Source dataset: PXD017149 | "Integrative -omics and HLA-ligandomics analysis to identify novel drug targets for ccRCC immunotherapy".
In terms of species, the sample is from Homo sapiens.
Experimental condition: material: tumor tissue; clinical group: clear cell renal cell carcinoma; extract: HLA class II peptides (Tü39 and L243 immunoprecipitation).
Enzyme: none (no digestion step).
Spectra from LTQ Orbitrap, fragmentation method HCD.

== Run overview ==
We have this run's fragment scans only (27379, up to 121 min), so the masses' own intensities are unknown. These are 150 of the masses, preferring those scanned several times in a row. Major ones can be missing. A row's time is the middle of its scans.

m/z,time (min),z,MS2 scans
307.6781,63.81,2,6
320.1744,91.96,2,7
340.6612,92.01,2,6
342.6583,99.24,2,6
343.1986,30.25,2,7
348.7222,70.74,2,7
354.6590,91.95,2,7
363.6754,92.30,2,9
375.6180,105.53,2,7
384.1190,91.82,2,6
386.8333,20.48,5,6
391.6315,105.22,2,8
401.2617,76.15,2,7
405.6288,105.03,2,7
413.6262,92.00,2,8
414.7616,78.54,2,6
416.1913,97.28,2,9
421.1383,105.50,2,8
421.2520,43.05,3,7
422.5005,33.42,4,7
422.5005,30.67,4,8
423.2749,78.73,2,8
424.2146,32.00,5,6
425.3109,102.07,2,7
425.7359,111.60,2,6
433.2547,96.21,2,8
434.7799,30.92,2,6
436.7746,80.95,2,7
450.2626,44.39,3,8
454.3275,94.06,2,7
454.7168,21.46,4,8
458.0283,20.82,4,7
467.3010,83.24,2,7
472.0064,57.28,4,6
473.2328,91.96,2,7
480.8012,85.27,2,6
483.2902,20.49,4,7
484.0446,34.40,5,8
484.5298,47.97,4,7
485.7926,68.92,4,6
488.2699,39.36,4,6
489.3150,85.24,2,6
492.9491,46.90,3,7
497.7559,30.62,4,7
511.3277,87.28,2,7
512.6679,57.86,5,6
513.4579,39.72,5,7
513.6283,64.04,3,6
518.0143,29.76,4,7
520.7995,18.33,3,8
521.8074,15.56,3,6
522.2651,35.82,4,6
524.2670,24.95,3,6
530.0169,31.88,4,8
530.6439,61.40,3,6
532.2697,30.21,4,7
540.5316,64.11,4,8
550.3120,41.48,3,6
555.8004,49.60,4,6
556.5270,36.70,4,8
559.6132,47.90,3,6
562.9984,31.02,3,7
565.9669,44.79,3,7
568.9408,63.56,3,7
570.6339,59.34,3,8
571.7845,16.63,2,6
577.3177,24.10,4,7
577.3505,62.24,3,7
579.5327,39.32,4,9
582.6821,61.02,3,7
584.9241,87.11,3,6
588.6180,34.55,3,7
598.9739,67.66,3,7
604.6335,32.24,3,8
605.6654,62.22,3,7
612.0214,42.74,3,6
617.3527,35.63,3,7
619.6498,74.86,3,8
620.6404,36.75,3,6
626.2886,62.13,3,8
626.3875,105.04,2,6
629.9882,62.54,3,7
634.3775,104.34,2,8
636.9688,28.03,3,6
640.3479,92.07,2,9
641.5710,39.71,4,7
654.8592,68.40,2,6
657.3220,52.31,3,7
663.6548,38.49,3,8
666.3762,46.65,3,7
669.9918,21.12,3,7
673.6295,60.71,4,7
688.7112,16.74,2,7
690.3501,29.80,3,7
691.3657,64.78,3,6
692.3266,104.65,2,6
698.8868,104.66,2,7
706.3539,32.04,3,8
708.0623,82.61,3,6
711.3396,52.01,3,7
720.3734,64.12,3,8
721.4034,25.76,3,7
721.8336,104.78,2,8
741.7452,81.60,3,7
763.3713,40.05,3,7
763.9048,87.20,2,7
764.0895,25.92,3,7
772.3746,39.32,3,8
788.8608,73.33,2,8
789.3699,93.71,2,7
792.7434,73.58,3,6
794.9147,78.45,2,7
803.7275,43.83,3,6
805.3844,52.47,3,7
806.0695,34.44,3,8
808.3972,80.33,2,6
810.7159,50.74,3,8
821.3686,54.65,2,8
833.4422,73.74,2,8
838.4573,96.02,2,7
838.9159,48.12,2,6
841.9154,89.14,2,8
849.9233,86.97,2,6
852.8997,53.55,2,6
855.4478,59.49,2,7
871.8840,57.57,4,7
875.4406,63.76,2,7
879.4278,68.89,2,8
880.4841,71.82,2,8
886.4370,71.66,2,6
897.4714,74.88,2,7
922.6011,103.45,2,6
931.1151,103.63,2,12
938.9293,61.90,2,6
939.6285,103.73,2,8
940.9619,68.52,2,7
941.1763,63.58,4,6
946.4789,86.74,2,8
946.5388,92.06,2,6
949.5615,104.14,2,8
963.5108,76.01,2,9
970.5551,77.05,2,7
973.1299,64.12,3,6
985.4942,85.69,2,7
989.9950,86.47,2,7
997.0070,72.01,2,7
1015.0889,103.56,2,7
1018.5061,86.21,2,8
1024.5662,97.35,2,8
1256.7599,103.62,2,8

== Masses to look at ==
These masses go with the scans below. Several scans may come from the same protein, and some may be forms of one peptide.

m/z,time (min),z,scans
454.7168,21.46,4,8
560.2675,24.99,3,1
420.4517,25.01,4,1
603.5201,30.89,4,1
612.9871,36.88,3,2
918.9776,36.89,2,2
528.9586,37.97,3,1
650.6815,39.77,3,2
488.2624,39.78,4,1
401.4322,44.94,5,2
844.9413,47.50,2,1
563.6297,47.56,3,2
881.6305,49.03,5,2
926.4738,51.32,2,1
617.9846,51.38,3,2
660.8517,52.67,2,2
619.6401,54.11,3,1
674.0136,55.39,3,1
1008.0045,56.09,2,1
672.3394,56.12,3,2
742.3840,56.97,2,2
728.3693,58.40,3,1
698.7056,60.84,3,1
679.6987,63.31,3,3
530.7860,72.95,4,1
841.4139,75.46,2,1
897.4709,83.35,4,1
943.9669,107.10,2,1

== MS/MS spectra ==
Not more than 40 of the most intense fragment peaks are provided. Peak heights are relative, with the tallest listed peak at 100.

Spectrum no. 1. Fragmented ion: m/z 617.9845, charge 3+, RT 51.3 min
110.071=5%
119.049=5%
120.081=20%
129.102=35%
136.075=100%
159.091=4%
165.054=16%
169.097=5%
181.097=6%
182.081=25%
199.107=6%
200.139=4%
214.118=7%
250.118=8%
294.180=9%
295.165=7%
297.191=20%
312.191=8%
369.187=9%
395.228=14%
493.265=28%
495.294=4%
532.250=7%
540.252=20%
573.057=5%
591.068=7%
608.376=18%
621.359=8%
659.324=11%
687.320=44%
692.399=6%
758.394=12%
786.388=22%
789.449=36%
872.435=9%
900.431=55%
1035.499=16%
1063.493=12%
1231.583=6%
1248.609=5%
Assigned peaks:
* 120.08 = imm. F
* 136.08 = imm. Y
* 169.10 = int. PA
* 181.10 = int. PT-18
* 182.08 = y1
* 199.11 = int. PT
* 200.14 = int. AK
* 214.12 = int. VN
* 294.18 = int. PTL-18
* 295.17 = y2
* 297.19 = int. PAK
* 312.19 = int. PTL
* 369.19 = b3
* 395.23 = y7^2+
* 493.27 = y4
* 495.29 = int. PAKPT
* 532.25 = b9^2+
* 540.25 = b5
* 608.38 = int. PAKPTL
* 621.36 = y5
* 659.32 = a6
* 687.32 = b6
* 692.40 = y6
* 758.39 = a7
* 786.39 = b7
* 789.45 = y7
* 872.44 = a8
* 900.43 = b8
* 1035.50 = a9
* 1063.49 = b9
* 1231.58 = b11
Interpretation: RPDNGFVNYPAKPTLY
Confidence: 99%
From: Beta-2-glycoprotein 1 (APOH, P02749)

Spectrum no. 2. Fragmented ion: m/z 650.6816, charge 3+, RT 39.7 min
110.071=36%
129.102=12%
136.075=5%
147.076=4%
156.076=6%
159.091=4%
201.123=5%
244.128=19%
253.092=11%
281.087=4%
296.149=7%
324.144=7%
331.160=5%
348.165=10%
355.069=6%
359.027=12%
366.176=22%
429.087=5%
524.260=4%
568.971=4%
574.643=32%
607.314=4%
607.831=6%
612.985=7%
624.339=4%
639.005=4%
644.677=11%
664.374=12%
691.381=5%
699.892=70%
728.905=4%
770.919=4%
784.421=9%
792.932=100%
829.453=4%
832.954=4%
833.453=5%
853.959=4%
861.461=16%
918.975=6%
Assigned peaks:
* 110.07 = imm. H
* 147.08 = y1
* 159.09 = imm. W
* 201.12 = a2
* 244.13 = y2
* 253.09 = int. DH
* 296.15 = int. HW-28
* 324.14 = int. HW
* 331.16 = y3
* 348.17 = b3-18
* 366.18 = b3
* 574.64 = y15^3+
* 607.83 = y11^2+
* 612.99 = y16^3+
* 644.68 = prec-18^3+
* 664.37 = y12^2+
* 691.38 = y13-17^2+
* 699.89 = y13^2+
* 784.42 = y14-17^2+
* 792.93 = y14^2+
* 829.45 = y8
* 853.96 = b15^2+
* 861.46 = y15^2+
* 918.98 = y16^2+
Interpretation: LDHWALTQRTARAVSPQ
Confidence: 99%
From: Leukocyte-associated immunoglobulin-like receptor 1 (LAIR1, Q6GTX8)

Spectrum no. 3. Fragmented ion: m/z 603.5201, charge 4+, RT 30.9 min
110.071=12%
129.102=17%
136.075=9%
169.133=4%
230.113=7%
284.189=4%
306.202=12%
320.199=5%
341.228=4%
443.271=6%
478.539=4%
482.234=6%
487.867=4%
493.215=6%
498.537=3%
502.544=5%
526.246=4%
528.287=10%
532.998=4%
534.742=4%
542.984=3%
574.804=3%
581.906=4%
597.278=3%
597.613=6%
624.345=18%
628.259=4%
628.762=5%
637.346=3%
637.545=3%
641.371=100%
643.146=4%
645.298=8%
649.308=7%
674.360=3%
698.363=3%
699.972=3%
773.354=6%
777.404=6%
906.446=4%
Assigned peaks: no ion series assigned
Interpretation: none found

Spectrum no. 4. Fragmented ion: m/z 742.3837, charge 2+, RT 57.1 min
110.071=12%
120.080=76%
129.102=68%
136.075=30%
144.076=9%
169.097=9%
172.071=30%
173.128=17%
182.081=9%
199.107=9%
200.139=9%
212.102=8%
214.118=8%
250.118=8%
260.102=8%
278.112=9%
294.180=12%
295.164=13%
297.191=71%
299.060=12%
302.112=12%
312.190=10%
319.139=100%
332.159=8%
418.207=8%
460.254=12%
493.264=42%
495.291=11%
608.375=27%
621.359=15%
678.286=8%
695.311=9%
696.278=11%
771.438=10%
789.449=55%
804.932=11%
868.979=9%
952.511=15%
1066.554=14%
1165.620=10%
Relative to scan 1, this peptide measures about 368.18 Da lighter. Recurring here: scan 1's y1, y2, y4, y5 and y7. Shifted by that mass: that scan's b5 to 172.07 (b2 here), b6 to 319.14 (b3 here), b7 to 418.21 (b4 here), b9 to 695.31 (b6 here).
Assigned peaks:
* 120.08 = imm. F
* 136.08 = imm. Y
* 144.08 = a2
* 169.10 = int. PA
* 172.07 = b2
* 182.08 = y1
* 199.11 = int. PT
* 200.14 = int. AK
* 214.12 = int. VN
* 250.12 = int. NY-28
* 278.11 = int. NY
* 294.18 = int. PTL-18
* 295.16 = y2
* 297.19 = int. PAK
* 302.11 = b3-17
* 312.19 = int. PTL
* 319.14 = b3
* 332.16 = int. YPA
* 418.21 = b4
* 460.25 = int. YPAK
* 493.26 = y4
* 495.29 = int. PAKPT
* 608.38 = int. PAKPTL
* 621.36 = y5
* 678.29 = b6-17
* 695.31 = b6
* 771.44 = y7-18
* 789.45 = y7
* 952.51 = y8
* 1066.55 = y9
* 1165.62 = y10
Interpretation: NGFVNYPAKPTLY
Confidence: 99%
From: Beta-2-glycoprotein 1 (APOH, P02749)

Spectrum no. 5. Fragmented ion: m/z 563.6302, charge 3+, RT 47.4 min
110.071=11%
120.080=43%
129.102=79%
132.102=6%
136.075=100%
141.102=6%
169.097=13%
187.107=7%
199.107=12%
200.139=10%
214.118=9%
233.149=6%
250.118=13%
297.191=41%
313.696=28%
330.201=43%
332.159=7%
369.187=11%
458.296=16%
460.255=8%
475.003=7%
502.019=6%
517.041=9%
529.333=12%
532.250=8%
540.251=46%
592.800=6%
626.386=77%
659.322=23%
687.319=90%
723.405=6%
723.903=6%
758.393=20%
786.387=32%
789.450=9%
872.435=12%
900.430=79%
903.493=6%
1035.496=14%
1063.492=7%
Relative to scan 1, this peptide measures about 163.06 Da lighter. Shared peaks include scan 1's b3, b5, b6, b7, b8, b9 and b9^2+. Shifted by that mass: scan 1's y2 to 132.10 (y1 here), y4 to 330.20 (y3 here), y5 to 458.30 (y4 here), y6 to 529.33 (y5 here), y7 to 626.39 (y6 here).
Assigned peaks:
* 120.08 = imm. F
* 132.10 = y1
* 136.08 = imm. Y
* 141.10 = int. PA-28
* 169.10 = int. PA
* 199.11 = int. PT
* 200.14 = int. AK
* 214.12 = int. VN
* 233.15 = y2
* 297.19 = int. PAK
* 313.70 = y6^2+
* 330.20 = y3
* 332.16 = int. YPA
* 369.19 = b3
* 458.30 = y4
* 460.26 = int. YPAK
* 529.33 = y5
* 532.25 = b9^2+
* 540.25 = b5
* 626.39 = y6
* 659.32 = a6
* 687.32 = b6
* 758.39 = a7
* 786.39 = b7
* 789.45 = y7
* 872.44 = a8
* 900.43 = b8
* 903.49 = y8
* 1035.50 = a9
* 1063.49 = b9
Interpretation: RPDNGFVNYPAKPTL
Confidence: 99%
From: Beta-2-glycoprotein 1 (APOH, P02749)

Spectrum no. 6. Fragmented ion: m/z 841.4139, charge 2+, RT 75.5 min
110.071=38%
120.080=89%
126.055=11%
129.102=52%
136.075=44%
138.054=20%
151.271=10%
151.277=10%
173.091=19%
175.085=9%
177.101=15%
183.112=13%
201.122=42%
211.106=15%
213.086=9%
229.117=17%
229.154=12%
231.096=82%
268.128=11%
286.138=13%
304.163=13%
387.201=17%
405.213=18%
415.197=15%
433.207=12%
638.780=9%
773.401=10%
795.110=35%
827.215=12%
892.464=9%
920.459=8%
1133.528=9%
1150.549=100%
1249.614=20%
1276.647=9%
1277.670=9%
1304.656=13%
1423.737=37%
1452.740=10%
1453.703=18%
Assigned peaks:
* 120.08 = imm. F
* 136.08 = imm. Y
* 201.12 = a2
* 211.11 = b2-18
* 213.09 = y2-18
* 229.12 = b2
* 231.10 = y2
* 268.13 = b3-18
* 286.14 = b3
* 304.16 = int. VGF
* 405.21 = a4
* 415.20 = b4-18
* 433.21 = b4
* 1133.53 = y9-17
* 1150.55 = y9
* 1249.61 = y10
* 1304.66 = b11
* 1453.70 = y12
Interpretation: EVGFVPERYLNFPD
Confidence: 90%
From: F-BAR and double SH3 domains protein 1 (FCHSD1, Q86WN1)

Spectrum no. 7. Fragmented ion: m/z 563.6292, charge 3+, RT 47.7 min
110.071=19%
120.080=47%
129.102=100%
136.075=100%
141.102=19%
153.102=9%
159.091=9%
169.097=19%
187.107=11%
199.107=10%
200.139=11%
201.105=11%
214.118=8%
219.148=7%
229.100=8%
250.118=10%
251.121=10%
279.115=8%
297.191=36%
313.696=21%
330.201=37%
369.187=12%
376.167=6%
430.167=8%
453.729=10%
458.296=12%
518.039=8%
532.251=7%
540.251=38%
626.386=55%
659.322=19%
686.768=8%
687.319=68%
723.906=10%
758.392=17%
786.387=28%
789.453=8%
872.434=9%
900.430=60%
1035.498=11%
Same precursor as scan 5 and at about the same time. Shared peaks include scan 5's b7, b8, b9^2+, y3, y4, y6, y6^2+ and y7.
Assigned peaks:
* 120.08 = imm. F
* 136.08 = imm. Y
* 141.10 = int. PA-28
* 169.10 = int. PA
* 199.11 = int. PT
* 200.14 = int. AK
* 214.12 = int. VN
* 297.19 = int. PAK
* 313.70 = y6^2+
* 330.20 = y3
* 369.19 = b3
* 458.30 = y4
* 532.25 = b9^2+
* 540.25 = b5
* 626.39 = y6
* 659.32 = a6
* 687.32 = b6
* 758.39 = a7
* 786.39 = b7
* 789.45 = y7
* 872.43 = a8
* 900.43 = b8
Interpretation: RPDNGFVNYPAKPTL
Confidence: 99%
From: Beta-2-glycoprotein 1 (APOH, P02749)

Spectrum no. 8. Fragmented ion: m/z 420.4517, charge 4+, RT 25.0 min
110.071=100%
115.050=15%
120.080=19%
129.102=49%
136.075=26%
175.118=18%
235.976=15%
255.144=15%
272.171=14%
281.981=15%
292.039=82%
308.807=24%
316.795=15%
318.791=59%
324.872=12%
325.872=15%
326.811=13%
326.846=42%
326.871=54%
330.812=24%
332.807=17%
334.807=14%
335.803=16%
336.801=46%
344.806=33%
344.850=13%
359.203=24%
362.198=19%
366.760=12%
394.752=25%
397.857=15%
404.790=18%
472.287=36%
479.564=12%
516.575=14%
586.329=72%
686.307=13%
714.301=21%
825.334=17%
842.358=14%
Assigned peaks:
* 110.07 = imm. H
* 115.05 = b2
* 136.08 = imm. Y
* 175.12 = y1
* 255.14 = y2-17
* 272.17 = y2
* 359.20 = y3
* 362.20 = y6^2+
* 472.29 = y4
* 479.56 = y12^3+
* 586.33 = y5
Interpretation: GGQYRCYGAHNLSPR
Confidence: 99%
From: Leukocyte immunoglobulin-like receptor subfamily B member 5 (LILRB5, O75023)

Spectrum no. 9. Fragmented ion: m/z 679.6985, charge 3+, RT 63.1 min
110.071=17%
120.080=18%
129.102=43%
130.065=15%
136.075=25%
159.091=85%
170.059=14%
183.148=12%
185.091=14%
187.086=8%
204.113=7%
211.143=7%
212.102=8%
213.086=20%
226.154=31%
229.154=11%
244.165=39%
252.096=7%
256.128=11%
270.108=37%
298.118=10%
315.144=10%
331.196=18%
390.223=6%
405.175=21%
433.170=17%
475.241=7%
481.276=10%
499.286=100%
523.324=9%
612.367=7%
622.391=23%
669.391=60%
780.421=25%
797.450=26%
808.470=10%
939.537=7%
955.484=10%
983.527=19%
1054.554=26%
Assigned peaks:
* 129.10 = y1-18
* 136.08 = imm. Y
* 159.09 = imm. W
* 183.15 = int. PI-28
* 185.09 = a2
* 211.14 = int. PI
* 213.09 = b2
* 226.15 = y2-18
* 244.17 = y2
* 252.10 = b3-18
* 256.13 = int. PAS
* 270.11 = b3
* 315.14 = int. WQ
* 331.20 = y3
* 390.22 = y8-18^2+
* 405.18 = a4
* 433.17 = b4
* 481.28 = y5-18
* 499.29 = y5
* 523.32 = int. PKPIS
* 612.37 = y6
* 622.39 = int. PKPISV
* 669.39 = y7
* 780.42 = y8-17
* 797.45 = y8
* 955.48 = b9
* 983.53 = y9
* 1054.55 = b10
Interpretation: DPGYPKPISVWQGIPASPK
Confidence: 99%
From: Matrix metalloproteinase-15 (MMP15, P51511)

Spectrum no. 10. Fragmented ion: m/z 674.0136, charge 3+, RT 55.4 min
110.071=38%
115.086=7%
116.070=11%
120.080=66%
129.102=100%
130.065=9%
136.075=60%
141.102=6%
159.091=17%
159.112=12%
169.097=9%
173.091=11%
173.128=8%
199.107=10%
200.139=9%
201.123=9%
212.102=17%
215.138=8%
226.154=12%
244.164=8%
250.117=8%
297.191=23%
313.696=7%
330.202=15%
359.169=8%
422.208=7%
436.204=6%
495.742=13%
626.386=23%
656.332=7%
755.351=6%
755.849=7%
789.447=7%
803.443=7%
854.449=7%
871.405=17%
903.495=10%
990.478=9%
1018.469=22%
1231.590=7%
Relative to scan 5, the neutral mass is about 331.15 Da heavier. Recurring here: scan 5's y3, y6, y6^2+, y7 and y8. Shifted by that mass: scan 5's b5 to 871.41 (b8 here), b6 to 1018.47 (b9 here), b8 to 1231.59 (b11 here).
Assigned peaks:
* 120.08 = imm. F
* 136.08 = imm. Y
* 215.14 = y2-18
* 297.19 = int. PAK
* 313.70 = y6^2+
* 330.20 = y3
* 436.20 = b8^2+
* 626.39 = y6
* 789.45 = y7
* 871.41 = b8
* 903.50 = y8
* 990.48 = a9
* 1018.47 = b9
* 1231.59 = b11
Interpretation: FPSRPDNGFVNYPAKPTL
Confidence: 90%
From: Beta-2-glycoprotein 1 (APOH, P02749)

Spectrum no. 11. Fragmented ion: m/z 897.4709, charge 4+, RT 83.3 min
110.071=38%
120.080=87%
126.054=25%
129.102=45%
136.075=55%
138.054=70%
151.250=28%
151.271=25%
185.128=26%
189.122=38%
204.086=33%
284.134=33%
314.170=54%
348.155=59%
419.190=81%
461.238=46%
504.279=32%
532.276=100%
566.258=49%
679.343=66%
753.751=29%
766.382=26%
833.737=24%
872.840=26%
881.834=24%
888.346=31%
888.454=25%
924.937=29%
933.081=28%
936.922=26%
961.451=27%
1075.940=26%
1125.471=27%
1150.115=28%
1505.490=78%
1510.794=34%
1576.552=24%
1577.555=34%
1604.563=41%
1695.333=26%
Assigned peaks: no ion series assigned
Interpretation: no peptide assigned

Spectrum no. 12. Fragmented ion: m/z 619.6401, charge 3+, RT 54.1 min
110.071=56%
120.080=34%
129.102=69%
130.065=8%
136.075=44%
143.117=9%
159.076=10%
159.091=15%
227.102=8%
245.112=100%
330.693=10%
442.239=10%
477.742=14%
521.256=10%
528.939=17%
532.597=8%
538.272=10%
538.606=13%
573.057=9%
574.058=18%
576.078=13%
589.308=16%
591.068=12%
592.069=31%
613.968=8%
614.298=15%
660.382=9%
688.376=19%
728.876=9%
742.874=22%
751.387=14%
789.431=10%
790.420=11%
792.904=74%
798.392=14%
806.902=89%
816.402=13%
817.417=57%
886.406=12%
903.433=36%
Assigned peaks:
* 110.07 = imm. H
* 120.08 = imm. F
* 143.12 = a2
* 159.08 = int. SA
* 227.10 = y2-18
* 245.11 = y2
* 442.24 = b4
* 477.74 = b8^2+
* 521.26 = b9^2+
* 589.31 = b5
* 613.97 = prec-17^3+
* 614.30 = prec-17^3+ isotope
* 660.38 = a6
* 688.38 = b6
* 742.87 = b13^2+
* 798.39 = y7-18
* 806.90 = b14^2+
* 816.40 = y7
* 817.42 = b7
* 886.41 = y8-17
* 903.43 = y8
Interpretation: GIRDFVEHSARLCQPE
Confidence: 99%
From: Phosphoenolpyruvate carboxykinase [GTP], mitochondrial (PCK2, Q16822)

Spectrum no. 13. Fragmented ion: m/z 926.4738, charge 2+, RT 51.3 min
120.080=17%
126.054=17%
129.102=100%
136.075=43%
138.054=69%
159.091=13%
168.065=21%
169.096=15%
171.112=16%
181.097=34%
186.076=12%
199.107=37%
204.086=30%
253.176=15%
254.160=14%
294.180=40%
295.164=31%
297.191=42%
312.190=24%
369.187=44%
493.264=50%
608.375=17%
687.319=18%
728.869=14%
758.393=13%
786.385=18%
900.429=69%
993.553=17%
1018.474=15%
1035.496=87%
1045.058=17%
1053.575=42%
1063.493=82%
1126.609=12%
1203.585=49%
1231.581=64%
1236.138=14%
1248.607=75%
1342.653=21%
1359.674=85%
The same neutral mass as scan 1, in a different charge state and at about the same time. The peaks in common include that scan's b3, b6, b7, b8, b9, b11, y2 and y4.
Assigned peaks:
* 120.08 = imm. F
* 136.08 = imm. Y
* 169.10 = int. PA
* 171.11 = int. PT-28
* 181.10 = int. PT-18
* 199.11 = int. PT
* 254.16 = b2
* 294.18 = int. PTL-18
* 295.16 = y2
* 297.19 = int. PAK
* 312.19 = int. PTL
* 369.19 = b3
* 493.26 = y4
* 608.38 = int. PAKPTL
* 687.32 = b6
* 728.87 = b13^2+
* 758.39 = a7
* 786.39 = b7
* 900.43 = b8
* 1035.50 = a9
* 1063.49 = b9
* 1203.59 = a11
* 1231.58 = b11
* 1342.65 = b12-17
* 1359.67 = b12
Interpretation: RPDNGFVNYPAKPTLY
Confidence: 99%
From: Beta-2-glycoprotein 1 (APOH, P02749)

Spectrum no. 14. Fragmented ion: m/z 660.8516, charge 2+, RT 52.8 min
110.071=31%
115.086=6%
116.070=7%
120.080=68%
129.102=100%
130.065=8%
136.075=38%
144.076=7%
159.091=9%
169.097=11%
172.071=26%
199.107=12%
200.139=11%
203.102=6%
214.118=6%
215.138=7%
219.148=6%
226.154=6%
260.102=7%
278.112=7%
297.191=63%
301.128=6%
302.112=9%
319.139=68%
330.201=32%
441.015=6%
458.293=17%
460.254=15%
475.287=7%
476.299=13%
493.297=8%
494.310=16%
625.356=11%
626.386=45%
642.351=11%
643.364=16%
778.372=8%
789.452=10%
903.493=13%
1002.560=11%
Against scan 4, the neutral mass is about 163.06 Da lighter. Recurring here: that scan's b2 and b3. Shifted by that mass: that scan's y4 to 330.20 (y3 here), y5 to 458.29 (y4 here), y7 to 626.39 (y6 here), y8 to 789.45 (y7 here), y9 to 903.49 (y8 here).
Assigned peaks:
* 120.08 = imm. F
* 136.08 = imm. Y
* 144.08 = a2
* 169.10 = int. PA
* 172.07 = b2
* 199.11 = int. PT
* 200.14 = int. AK
* 214.12 = int. VN
* 215.14 = y2-18
* 226.15 = int. KP
* 278.11 = int. NY
* 297.19 = int. PAK
* 301.13 = b3-18
* 302.11 = b3-17
* 319.14 = b3
* 330.20 = y3
* 458.29 = y4
* 460.25 = int. YPAK
* 626.39 = y6
* 789.45 = y7
* 903.49 = y8
* 1002.56 = y9
Interpretation: NGFVNYPAKPTL
Confidence: 99%
From: Beta-2-glycoprotein 1 (APOH, P02749)

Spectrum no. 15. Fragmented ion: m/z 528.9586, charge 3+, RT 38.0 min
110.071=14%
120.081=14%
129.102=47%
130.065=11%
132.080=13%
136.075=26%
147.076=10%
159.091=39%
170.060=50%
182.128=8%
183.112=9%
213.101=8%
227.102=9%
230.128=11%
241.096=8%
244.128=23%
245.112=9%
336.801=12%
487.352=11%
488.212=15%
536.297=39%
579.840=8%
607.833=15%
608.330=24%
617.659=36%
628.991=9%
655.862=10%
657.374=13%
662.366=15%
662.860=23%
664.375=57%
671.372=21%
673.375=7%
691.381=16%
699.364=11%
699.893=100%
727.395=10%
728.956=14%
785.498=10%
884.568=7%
Against scan 2, this peptide measures about 365.17 Da lighter. Recurring here: that scan's y1, y2, y11^2+, y12^2+ and y13^2+. Shifted by that mass, divided by the ion's charge: that scan's b15^2+ to 671.37 (b12^2+ here).
Assigned peaks:
* 147.08 = y1
* 159.09 = imm. W
* 227.10 = y2-17
* 230.13 = a2
* 244.13 = y2
* 607.83 = y11^2+
* 655.86 = y12-17^2+
* 662.37 = b12-18^2+
* 662.86 = b12-17^2+
* 664.38 = y12^2+
* 671.37 = b12^2+
* 691.38 = y13-17^2+
* 699.89 = y13^2+
Interpretation: WALTQRTARAVSPQ
Confidence: 90%
From: Leukocyte-associated immunoglobulin-like receptor 1 (LAIR1, Q6GTX8)

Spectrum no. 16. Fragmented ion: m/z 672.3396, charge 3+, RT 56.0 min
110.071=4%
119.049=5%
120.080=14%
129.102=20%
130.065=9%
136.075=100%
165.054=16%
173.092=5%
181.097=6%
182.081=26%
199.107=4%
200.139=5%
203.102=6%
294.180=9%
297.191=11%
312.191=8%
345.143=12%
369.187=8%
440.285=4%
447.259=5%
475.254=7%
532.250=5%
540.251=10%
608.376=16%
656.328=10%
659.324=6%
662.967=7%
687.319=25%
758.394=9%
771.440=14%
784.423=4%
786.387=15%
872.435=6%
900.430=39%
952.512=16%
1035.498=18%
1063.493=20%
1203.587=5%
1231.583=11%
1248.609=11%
Relative to scan 13, the neutral mass is about 163.06 Da heavier. Shared peaks include that scan's b3, b6, b7, b8, b9 and b11. Shifted by that mass: scan 13's y4 to 656.33 (y5 here).
Assigned peaks:
* 120.08 = imm. F
* 136.08 = imm. Y
* 181.10 = int. PT-18
* 182.08 = y1
* 199.11 = int. PT
* 200.14 = int. AK
* 294.18 = int. PTL-18
* 297.19 = int. PAK
* 312.19 = int. PTL
* 345.14 = y2
* 369.19 = b3
* 440.29 = int. KPTL
* 475.25 = int. PTLY
* 532.25 = b9^2+
* 540.25 = b5
* 608.38 = int. PAKPTL
* 656.33 = y5
* 659.32 = a6
* 687.32 = b6
* 758.39 = a7
* 784.42 = y6
* 786.39 = b7
* 872.44 = a8
* 900.43 = b8
* 952.51 = y8
* 1035.50 = a9
* 1063.49 = b9
* 1203.59 = a11
* 1231.58 = b11
Interpretation: RPDNGFVNYPAKPTLYY
Confidence: 99%
From: Beta-2-glycoprotein 1 (APOH, P02749)

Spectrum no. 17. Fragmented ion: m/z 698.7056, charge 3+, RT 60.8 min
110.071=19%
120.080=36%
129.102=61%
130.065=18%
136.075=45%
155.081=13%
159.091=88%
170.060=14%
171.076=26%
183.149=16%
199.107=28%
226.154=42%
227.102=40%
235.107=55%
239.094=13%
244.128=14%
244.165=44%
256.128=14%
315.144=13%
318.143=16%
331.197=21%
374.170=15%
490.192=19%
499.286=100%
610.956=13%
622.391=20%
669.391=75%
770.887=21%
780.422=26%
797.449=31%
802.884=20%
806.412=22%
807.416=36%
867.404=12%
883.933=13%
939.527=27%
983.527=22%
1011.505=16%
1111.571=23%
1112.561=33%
Relative to scan 9, this peptide measures about 57.02 Da heavier. The peaks in common include scan 9's y2, y3, y5, y7, y8 and y9. Shifted by that mass: that scan's b4 to 490.19 (b5 here), b10 to 1111.57 (b11 here).
Assigned peaks:
* 129.10 = y1-18
* 136.08 = imm. Y
* 155.08 = int. PG
* 159.09 = imm. W
* 226.15 = y2-18
* 244.17 = y2
* 256.13 = int. PAS
* 315.14 = int. WQ
* 318.14 = int. PGY
* 331.20 = y3
* 490.19 = b5
* 499.29 = y5
* 622.39 = int. PKPISV
* 669.39 = y7
* 780.42 = y8-17
* 797.45 = y8
* 983.53 = y9
* 1111.57 = b11
Interpretation: GDPGYPKPISVWQGIPASPK
Confidence: 90%
From: Matrix metalloproteinase-15 (MMP15, P51511)

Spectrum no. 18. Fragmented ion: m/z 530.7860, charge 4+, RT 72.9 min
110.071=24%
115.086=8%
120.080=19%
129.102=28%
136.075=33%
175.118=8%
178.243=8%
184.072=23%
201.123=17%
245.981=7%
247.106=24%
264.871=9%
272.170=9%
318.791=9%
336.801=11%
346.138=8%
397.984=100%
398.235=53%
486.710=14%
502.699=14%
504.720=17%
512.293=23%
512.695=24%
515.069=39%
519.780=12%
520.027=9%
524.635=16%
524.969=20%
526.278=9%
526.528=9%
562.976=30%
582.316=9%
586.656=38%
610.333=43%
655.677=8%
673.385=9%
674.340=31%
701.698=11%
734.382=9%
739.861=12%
Assigned peaks:
* 136.08 = imm. Y
* 175.12 = y1
* 247.11 = a2
* 272.17 = y2
* 346.14 = b3
* 512.29 = y4-17
* 526.28 = prec-18^4+
* 526.53 = prec-17^4+
* 582.32 = y9^2+
* 674.34 = b11^2+
* 739.86 = b12^2+
Interpretation: [Gln->pyro-Glu]-QYAADLRRYINMLTRPR
Confidence: 90%
From: Pancreatic polypeptide prohormone (PPY, P01298)

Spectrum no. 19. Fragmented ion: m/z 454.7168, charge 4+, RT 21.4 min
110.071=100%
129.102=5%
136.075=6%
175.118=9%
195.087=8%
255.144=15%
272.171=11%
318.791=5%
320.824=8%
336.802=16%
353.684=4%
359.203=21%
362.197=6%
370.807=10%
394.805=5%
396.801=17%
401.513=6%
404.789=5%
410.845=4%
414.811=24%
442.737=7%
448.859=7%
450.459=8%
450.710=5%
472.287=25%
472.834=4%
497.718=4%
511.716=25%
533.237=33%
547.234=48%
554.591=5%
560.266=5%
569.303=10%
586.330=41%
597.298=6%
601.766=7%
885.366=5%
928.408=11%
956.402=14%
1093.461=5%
Compared with scan 8, the neutral mass is about 137.06 Da heavier. The peaks in common include scan 8's y1, y2, y3, y4, y5 and y6^2+.
Assigned peaks:
* 110.07 = imm. H
* 136.08 = imm. Y
* 175.12 = y1
* 195.09 = b2
* 255.14 = y2-17
* 272.17 = y2
* 353.68 = y6-17^2+
* 359.20 = y3
* 362.20 = y6^2+
* 410.85 = b11^3+
* 448.86 = b12^3+
* 450.46 = prec-17^4+
* 450.71 = prec-17^4+ isotope
* 472.29 = y4
* 511.72 = b9^2+
* 547.23 = b10^2+
* 560.27 = y15^3+
* 569.30 = y5-17
* 586.33 = y5
* 1093.46 = b10
Interpretation: HGGQYRCYGAHNLSPR
Confidence: 99%
From: Leukocyte immunoglobulin-like receptor subfamily B member 5 (LILRB5, O75023)

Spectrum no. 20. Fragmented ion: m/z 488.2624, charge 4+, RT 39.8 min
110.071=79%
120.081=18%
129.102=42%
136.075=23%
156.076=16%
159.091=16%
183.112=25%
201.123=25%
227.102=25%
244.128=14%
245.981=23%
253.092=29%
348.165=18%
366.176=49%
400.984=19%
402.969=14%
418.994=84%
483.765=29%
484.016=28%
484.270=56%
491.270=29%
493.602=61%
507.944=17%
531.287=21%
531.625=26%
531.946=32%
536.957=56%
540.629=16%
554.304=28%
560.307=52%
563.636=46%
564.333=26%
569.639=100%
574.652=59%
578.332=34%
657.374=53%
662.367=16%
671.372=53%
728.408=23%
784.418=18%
Assigned peaks:
* 110.07 = imm. H
* 159.09 = imm. W
* 201.12 = a2
* 227.10 = y2-17
* 244.13 = y2
* 253.09 = int. DH
* 348.17 = b3-18
* 366.18 = b3
* 483.77 = prec-18^4+
* 484.02 = prec-18^4+ isotope
* 484.27 = y9-18^2+
* 540.63 = b14^3+
* 569.64 = b15^3+
* 657.37 = y6
* 728.41 = y7
* 784.42 = y14-17^2+
Interpretation: LDHWALTQRTARAVSPQ
Confidence: 90%
From: Leukocyte-associated immunoglobulin-like receptor 1 (LAIR1, Q6GTX8)

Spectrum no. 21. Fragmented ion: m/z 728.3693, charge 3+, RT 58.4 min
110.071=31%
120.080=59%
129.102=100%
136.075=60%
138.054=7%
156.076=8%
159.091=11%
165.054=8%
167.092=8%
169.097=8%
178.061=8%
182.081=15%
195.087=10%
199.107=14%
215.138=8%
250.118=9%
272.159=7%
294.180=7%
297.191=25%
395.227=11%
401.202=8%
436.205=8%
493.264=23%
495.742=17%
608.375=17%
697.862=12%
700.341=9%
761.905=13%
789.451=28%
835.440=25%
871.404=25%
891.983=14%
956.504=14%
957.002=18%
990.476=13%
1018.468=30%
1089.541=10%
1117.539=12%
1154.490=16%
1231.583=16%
Against scan 10, the neutral mass is about 163.07 Da heavier. Shared peaks include that scan's b8, b8^2+, b9 and b11. Shifted by that mass, divided by the ion's charge: that scan's y3 to 493.26 (y4 here), y6 to 789.45 (y7 here), y6^2+ to 395.23 (y7^2+ here).
Assigned peaks:
* 120.08 = imm. F
* 136.08 = imm. Y
* 182.08 = y1
* 297.19 = int. PAK
* 395.23 = y7^2+
* 436.21 = b8^2+
* 493.26 = y4
* 608.38 = int. PAKPTL
* 700.34 = b6
* 789.45 = y7
* 871.40 = b8
* 990.48 = a9
* 1018.47 = b9
* 1089.54 = a10
* 1117.54 = b10
* 1231.58 = b11
Interpretation: FPSRPDNGFVNYPAKPTLY
Confidence: 90%
From: Beta-2-glycoprotein 1 (APOH, P02749)

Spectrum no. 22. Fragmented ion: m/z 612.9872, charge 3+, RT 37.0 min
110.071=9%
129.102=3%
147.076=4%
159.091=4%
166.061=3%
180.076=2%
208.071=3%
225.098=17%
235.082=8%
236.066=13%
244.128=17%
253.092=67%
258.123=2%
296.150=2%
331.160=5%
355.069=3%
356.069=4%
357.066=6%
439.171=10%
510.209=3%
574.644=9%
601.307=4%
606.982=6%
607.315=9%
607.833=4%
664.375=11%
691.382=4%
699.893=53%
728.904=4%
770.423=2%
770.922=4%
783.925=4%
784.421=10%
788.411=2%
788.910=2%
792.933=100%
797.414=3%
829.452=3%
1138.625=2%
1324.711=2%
Compared with scan 2, this peptide measures about 113.08 Da lighter. Shared peaks include scan 2's y2, y3, y8, y11^2+, y12^2+, y13^2+, y14^2+ and y15^3+. Shifted by that mass, divided by the ion's charge: scan 2's b3 to 253.09 (b2 here), b15^2+ to 797.41 (b14^2+ here).
Assigned peaks:
* 110.07 = imm. H
* 147.08 = y1
* 159.09 = imm. W
* 225.10 = a2
* 235.08 = b2-18
* 244.13 = y2
* 253.09 = b2
* 258.12 = int. WA
* 331.16 = y3
* 439.17 = b3
* 510.21 = b4
* 574.64 = y15^3+
* 606.98 = prec-18^3+
* 607.32 = prec-17^3+
* 607.83 = y11^2+
* 664.38 = y12^2+
* 691.38 = y13-17^2+
* 699.89 = y13^2+
* 783.93 = y14-18^2+
* 784.42 = y14-17^2+
* 788.41 = b14-18^2+
* 788.91 = b14-18^2+ isotope
* 792.93 = y14^2+
* 797.41 = b14^2+
* 829.45 = y8
Interpretation: DHWALTQRTARAVSPQ
Confidence: 99%
From: Leukocyte-associated immunoglobulin-like receptor 1 (LAIR1, Q6GTX8)

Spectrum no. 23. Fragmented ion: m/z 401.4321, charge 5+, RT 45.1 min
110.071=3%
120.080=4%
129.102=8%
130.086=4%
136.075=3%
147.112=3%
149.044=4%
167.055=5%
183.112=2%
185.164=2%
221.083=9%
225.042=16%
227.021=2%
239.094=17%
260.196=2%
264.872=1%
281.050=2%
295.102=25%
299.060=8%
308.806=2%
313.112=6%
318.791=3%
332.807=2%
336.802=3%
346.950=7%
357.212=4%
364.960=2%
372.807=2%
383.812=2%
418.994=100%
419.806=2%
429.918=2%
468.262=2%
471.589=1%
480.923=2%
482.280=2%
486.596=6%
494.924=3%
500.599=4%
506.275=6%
Assigned peaks: no ion series assigned
Interpretation: unassigned

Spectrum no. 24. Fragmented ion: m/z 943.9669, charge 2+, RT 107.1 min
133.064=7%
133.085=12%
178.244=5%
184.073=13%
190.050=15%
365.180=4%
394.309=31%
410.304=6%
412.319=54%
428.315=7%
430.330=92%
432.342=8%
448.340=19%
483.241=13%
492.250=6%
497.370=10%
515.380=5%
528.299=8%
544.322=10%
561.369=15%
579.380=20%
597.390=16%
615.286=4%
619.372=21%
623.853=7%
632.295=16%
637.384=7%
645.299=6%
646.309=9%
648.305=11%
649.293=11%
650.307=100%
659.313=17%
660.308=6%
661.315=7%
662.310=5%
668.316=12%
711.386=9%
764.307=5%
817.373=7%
Assigned peaks: no ion series assigned
Interpretation: unassigned

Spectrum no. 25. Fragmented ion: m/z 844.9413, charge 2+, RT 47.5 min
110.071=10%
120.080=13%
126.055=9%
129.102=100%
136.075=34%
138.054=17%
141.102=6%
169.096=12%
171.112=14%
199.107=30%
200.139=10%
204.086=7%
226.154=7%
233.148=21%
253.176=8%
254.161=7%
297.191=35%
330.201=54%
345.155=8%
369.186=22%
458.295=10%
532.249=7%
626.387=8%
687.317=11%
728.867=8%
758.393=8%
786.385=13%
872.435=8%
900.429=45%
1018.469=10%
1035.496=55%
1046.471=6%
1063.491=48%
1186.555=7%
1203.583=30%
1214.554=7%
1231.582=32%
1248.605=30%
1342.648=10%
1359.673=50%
Same neutral mass as scan 5, at another charge and at about the same time. Recurring here: scan 5's b7, b8, b9, b9^2+, y2, y3, y4 and y6.
Assigned peaks:
* 120.08 = imm. F
* 136.08 = imm. Y
* 141.10 = int. PA-28
* 169.10 = int. PA
* 171.11 = int. PT-28
* 199.11 = int. PT
* 200.14 = int. AK
* 226.15 = int. KP
* 233.15 = y2
* 254.16 = b2
* 297.19 = int. PAK
* 330.20 = y3
* 369.19 = b3
* 458.30 = y4
* 532.25 = b9^2+
* 626.39 = y6
* 687.32 = b6
* 728.87 = b13^2+
* 758.39 = a7
* 786.39 = b7
* 872.44 = a8
* 900.43 = b8
* 1035.50 = a9
* 1046.47 = b9-17
* 1063.49 = b9
* 1203.58 = a11
* 1214.55 = b11-17
* 1231.58 = b11
* 1342.65 = b12-17
* 1359.67 = b12
Interpretation: RPDNGFVNYPAKPTL
Confidence: 99%
From: Beta-2-glycoprotein 1 (APOH, P02749)

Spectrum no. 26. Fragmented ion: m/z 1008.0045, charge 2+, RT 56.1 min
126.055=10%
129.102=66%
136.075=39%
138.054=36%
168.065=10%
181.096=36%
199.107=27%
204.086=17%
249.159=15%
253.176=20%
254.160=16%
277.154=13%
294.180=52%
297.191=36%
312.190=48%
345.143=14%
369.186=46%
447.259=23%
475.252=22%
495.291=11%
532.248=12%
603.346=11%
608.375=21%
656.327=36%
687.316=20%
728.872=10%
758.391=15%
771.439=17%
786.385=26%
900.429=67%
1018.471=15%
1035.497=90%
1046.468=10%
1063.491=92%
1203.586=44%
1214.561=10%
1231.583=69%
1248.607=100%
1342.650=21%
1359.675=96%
The same neutral mass as scan 16, at another charge and at about the same time. The peaks in common include that scan's b6, b7, b8, b9, b9^2+, b11, y2 and y5.
Assigned peaks:
* 136.08 = imm. Y
* 181.10 = int. PT-18
* 199.11 = int. PT
* 249.16 = int. LY-28
* 254.16 = b2
* 277.15 = int. LY
* 294.18 = int. PTL-18
* 297.19 = int. PAK
* 312.19 = int. PTL
* 345.14 = y2
* 369.19 = b3
* 475.25 = int. PTLY
* 495.29 = int. PAKPT
* 532.25 = b9^2+
* 608.38 = int. PAKPTL
* 656.33 = y5
* 687.32 = b6
* 728.87 = b13^2+
* 758.39 = a7
* 786.39 = b7
* 900.43 = b8
* 1035.50 = a9
* 1046.47 = b9-17
* 1063.49 = b9
* 1203.59 = a11
* 1214.56 = b11-17
* 1231.58 = b11
* 1342.65 = b12-17
* 1359.68 = b12
Interpretation: RPDNGFVNYPAKPTLYY
Confidence: 99%
From: Beta-2-glycoprotein 1 (APOH, P02749)

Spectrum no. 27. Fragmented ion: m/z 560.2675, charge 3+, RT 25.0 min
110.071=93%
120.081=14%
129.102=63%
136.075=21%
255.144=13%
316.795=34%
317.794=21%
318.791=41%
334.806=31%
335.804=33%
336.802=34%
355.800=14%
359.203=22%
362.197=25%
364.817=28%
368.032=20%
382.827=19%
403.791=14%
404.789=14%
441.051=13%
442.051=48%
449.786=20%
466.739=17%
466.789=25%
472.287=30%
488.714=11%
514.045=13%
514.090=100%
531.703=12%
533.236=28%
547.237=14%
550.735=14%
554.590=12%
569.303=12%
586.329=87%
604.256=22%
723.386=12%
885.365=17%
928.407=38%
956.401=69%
Same neutral mass as scan 8, at another charge and at about the same time. Recurring here: that scan's y3, y4, y5 and y6^2+.
Assigned peaks:
* 110.07 = imm. H
* 136.08 = imm. Y
* 255.14 = y2-17
* 359.20 = y3
* 362.20 = y6^2+
* 472.29 = y4
* 547.24 = b10^2+
* 554.59 = prec-17^3+
* 569.30 = y5-17
* 586.33 = y5
* 604.26 = b11^2+
* 723.39 = y6
* 885.37 = b8
* 928.41 = a9
* 956.40 = b9
Interpretation: GGQYRCYGAHNLSPR
Confidence: 90%
From: Leukocyte immunoglobulin-like receptor subfamily B member 5 (LILRB5, O75023)

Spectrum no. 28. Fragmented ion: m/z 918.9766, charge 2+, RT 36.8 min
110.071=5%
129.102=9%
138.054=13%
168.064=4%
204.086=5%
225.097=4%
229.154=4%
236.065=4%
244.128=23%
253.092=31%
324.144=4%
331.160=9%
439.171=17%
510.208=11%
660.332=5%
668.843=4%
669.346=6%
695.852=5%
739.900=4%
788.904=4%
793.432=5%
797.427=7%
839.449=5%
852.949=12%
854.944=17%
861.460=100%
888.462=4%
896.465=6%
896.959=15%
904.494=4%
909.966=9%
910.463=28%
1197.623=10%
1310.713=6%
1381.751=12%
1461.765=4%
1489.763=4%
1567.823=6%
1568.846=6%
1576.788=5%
The same neutral mass as scan 22, at another charge and at about the same time. Recurring here: that scan's b2, b3, b4, y2 and y3.
Assigned peaks:
* 110.07 = imm. H
* 225.10 = a2
* 244.13 = y2
* 253.09 = b2
* 324.14 = int. HW
* 331.16 = y3
* 439.17 = b3
* 510.21 = b4
* 660.33 = b11-17^2+
* 668.84 = b11^2+
* 669.35 = b11^2+ isotope
* 695.85 = b12-17^2+
* 788.90 = b14-17^2+
* 852.95 = y15-17^2+
* 861.46 = y15^2+
* 909.97 = prec-18^2+
* 910.46 = prec-17^2+
* 1197.62 = y11-17
* 1310.71 = y12-17
* 1381.75 = y13-17
* 1489.76 = b13-17
* 1567.82 = y14-17
* 1576.79 = b14-17
Interpretation: DHWALTQRTARAVSPQ
Confidence: 90%
From: Leukocyte-associated immunoglobulin-like receptor 1 (LAIR1, Q6GTX8)

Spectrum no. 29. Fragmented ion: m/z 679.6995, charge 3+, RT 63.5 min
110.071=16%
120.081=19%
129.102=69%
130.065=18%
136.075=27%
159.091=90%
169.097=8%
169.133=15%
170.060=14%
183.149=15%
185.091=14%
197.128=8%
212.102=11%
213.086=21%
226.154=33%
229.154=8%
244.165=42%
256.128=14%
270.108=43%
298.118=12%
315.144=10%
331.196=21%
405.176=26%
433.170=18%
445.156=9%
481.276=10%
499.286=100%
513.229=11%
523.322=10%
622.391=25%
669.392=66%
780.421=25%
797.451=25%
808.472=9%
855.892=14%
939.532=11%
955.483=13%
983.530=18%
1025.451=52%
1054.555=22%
Same precursor as scan 9 and at about the same time. The peaks in common include scan 9's b9, b10, y2, y3, y5, y7, y8 and y9.
Assigned peaks:
* 129.10 = y1-18
* 136.08 = imm. Y
* 159.09 = imm. W
* 169.10 = int. PA
* 185.09 = a2
* 213.09 = b2
* 226.15 = y2-18
* 244.17 = y2
* 256.13 = int. PAS
* 270.11 = b3
* 315.14 = int. WQ
* 331.20 = y3
* 405.18 = a4
* 433.17 = b4
* 481.28 = y5-18
* 499.29 = y5
* 523.32 = int. PKPIS
* 622.39 = int. PKPISV
* 669.39 = y7
* 780.42 = y8-17
* 797.45 = y8
* 955.48 = b9
* 983.53 = y9
* 1054.56 = b10
Interpretation: DPGYPKPISVWQGIPASPK
Confidence: 99%
From: Matrix metalloproteinase-15 (MMP15, P51511)

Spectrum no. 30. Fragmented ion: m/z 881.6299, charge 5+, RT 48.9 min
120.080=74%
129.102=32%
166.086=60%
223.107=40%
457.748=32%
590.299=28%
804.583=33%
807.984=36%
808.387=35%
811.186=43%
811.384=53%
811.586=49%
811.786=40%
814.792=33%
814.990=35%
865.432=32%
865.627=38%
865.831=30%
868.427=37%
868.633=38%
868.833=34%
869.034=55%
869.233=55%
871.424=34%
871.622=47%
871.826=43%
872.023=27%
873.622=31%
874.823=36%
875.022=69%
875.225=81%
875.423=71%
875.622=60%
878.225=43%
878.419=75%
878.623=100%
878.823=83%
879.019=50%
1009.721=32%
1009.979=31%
Assigned peaks: no ion series assigned
Interpretation: no reliable match

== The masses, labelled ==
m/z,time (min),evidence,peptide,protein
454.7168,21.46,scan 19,HGGQYRCYGAHNLSPR,LILRB5
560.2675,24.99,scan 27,GGQYRCYGAHNLSPR,LILRB5
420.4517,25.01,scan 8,GGQYRCYGAHNLSPR,LILRB5
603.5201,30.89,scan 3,unassigned,-
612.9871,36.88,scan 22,DHWALTQRTARAVSPQ,LAIR1
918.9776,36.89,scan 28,DHWALTQRTARAVSPQ,LAIR1
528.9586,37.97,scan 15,WALTQRTARAVSPQ,LAIR1
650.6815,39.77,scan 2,LDHWALTQRTARAVSPQ,LAIR1
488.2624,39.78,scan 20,LDHWALTQRTARAVSPQ,LAIR1
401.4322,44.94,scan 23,unassigned,-
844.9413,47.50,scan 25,RPDNGFVNYPAKPTL,APOH
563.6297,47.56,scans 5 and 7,RPDNGFVNYPAKPTL,APOH
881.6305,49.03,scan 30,unassigned,-
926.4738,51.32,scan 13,RPDNGFVNYPAKPTLY,APOH
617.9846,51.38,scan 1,RPDNGFVNYPAKPTLY,APOH
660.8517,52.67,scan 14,NGFVNYPAKPTL,APOH
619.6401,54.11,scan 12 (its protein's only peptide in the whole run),GIRDFVEHSARLCQPE,PCK2 (rests on one peptide)
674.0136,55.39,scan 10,FPSRPDNGFVNYPAKPTL,APOH
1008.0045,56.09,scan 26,RPDNGFVNYPAKPTLYY,APOH
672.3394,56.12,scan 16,RPDNGFVNYPAKPTLYY,APOH
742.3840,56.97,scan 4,NGFVNYPAKPTLY,APOH
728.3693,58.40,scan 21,FPSRPDNGFVNYPAKPTLY,APOH
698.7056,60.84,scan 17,GDPGYPKPISVWQGIPASPK,MMP15
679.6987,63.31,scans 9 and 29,DPGYPKPISVWQGIPASPK,MMP15
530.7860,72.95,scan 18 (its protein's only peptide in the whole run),[Gln->pyro-Glu]-QYAADLRRYINMLTRPR,PPY (rests on one peptide)
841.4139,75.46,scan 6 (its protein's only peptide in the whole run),EVGFVPERYLNFPD,FCHSD1 (rests on one peptide)
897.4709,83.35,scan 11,unassigned,-
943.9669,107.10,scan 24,unassigned,-

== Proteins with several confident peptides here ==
- Scans 1, 4, 5, 7, 10, 13, 14, 16, 21, 25 and 26: 7 peptides of Beta-2-glycoprotein 1 (APOH, P02749). These scans cover residues 207-226 of its 345 residues.
- Scans 2, 15, 20, 22 and 28: 3 peptides of Leukocyte-associated immunoglobulin-like receptor 1 (LAIR1, Q6GTX8). These scans cover residues 254-270 of its 287 residues.
- Scans 8, 19 and 27: 2 peptides of Leukocyte immunoglobulin-like receptor subfamily B member 5 (LILRB5, O75023). These scans cover residues 289-304 of its 590 residues.
- Scans 9, 17 and 29: 2 peptides of Matrix metalloproteinase-15 (MMP15, P51511). These scans cover residues 496-515 of its 669 residues.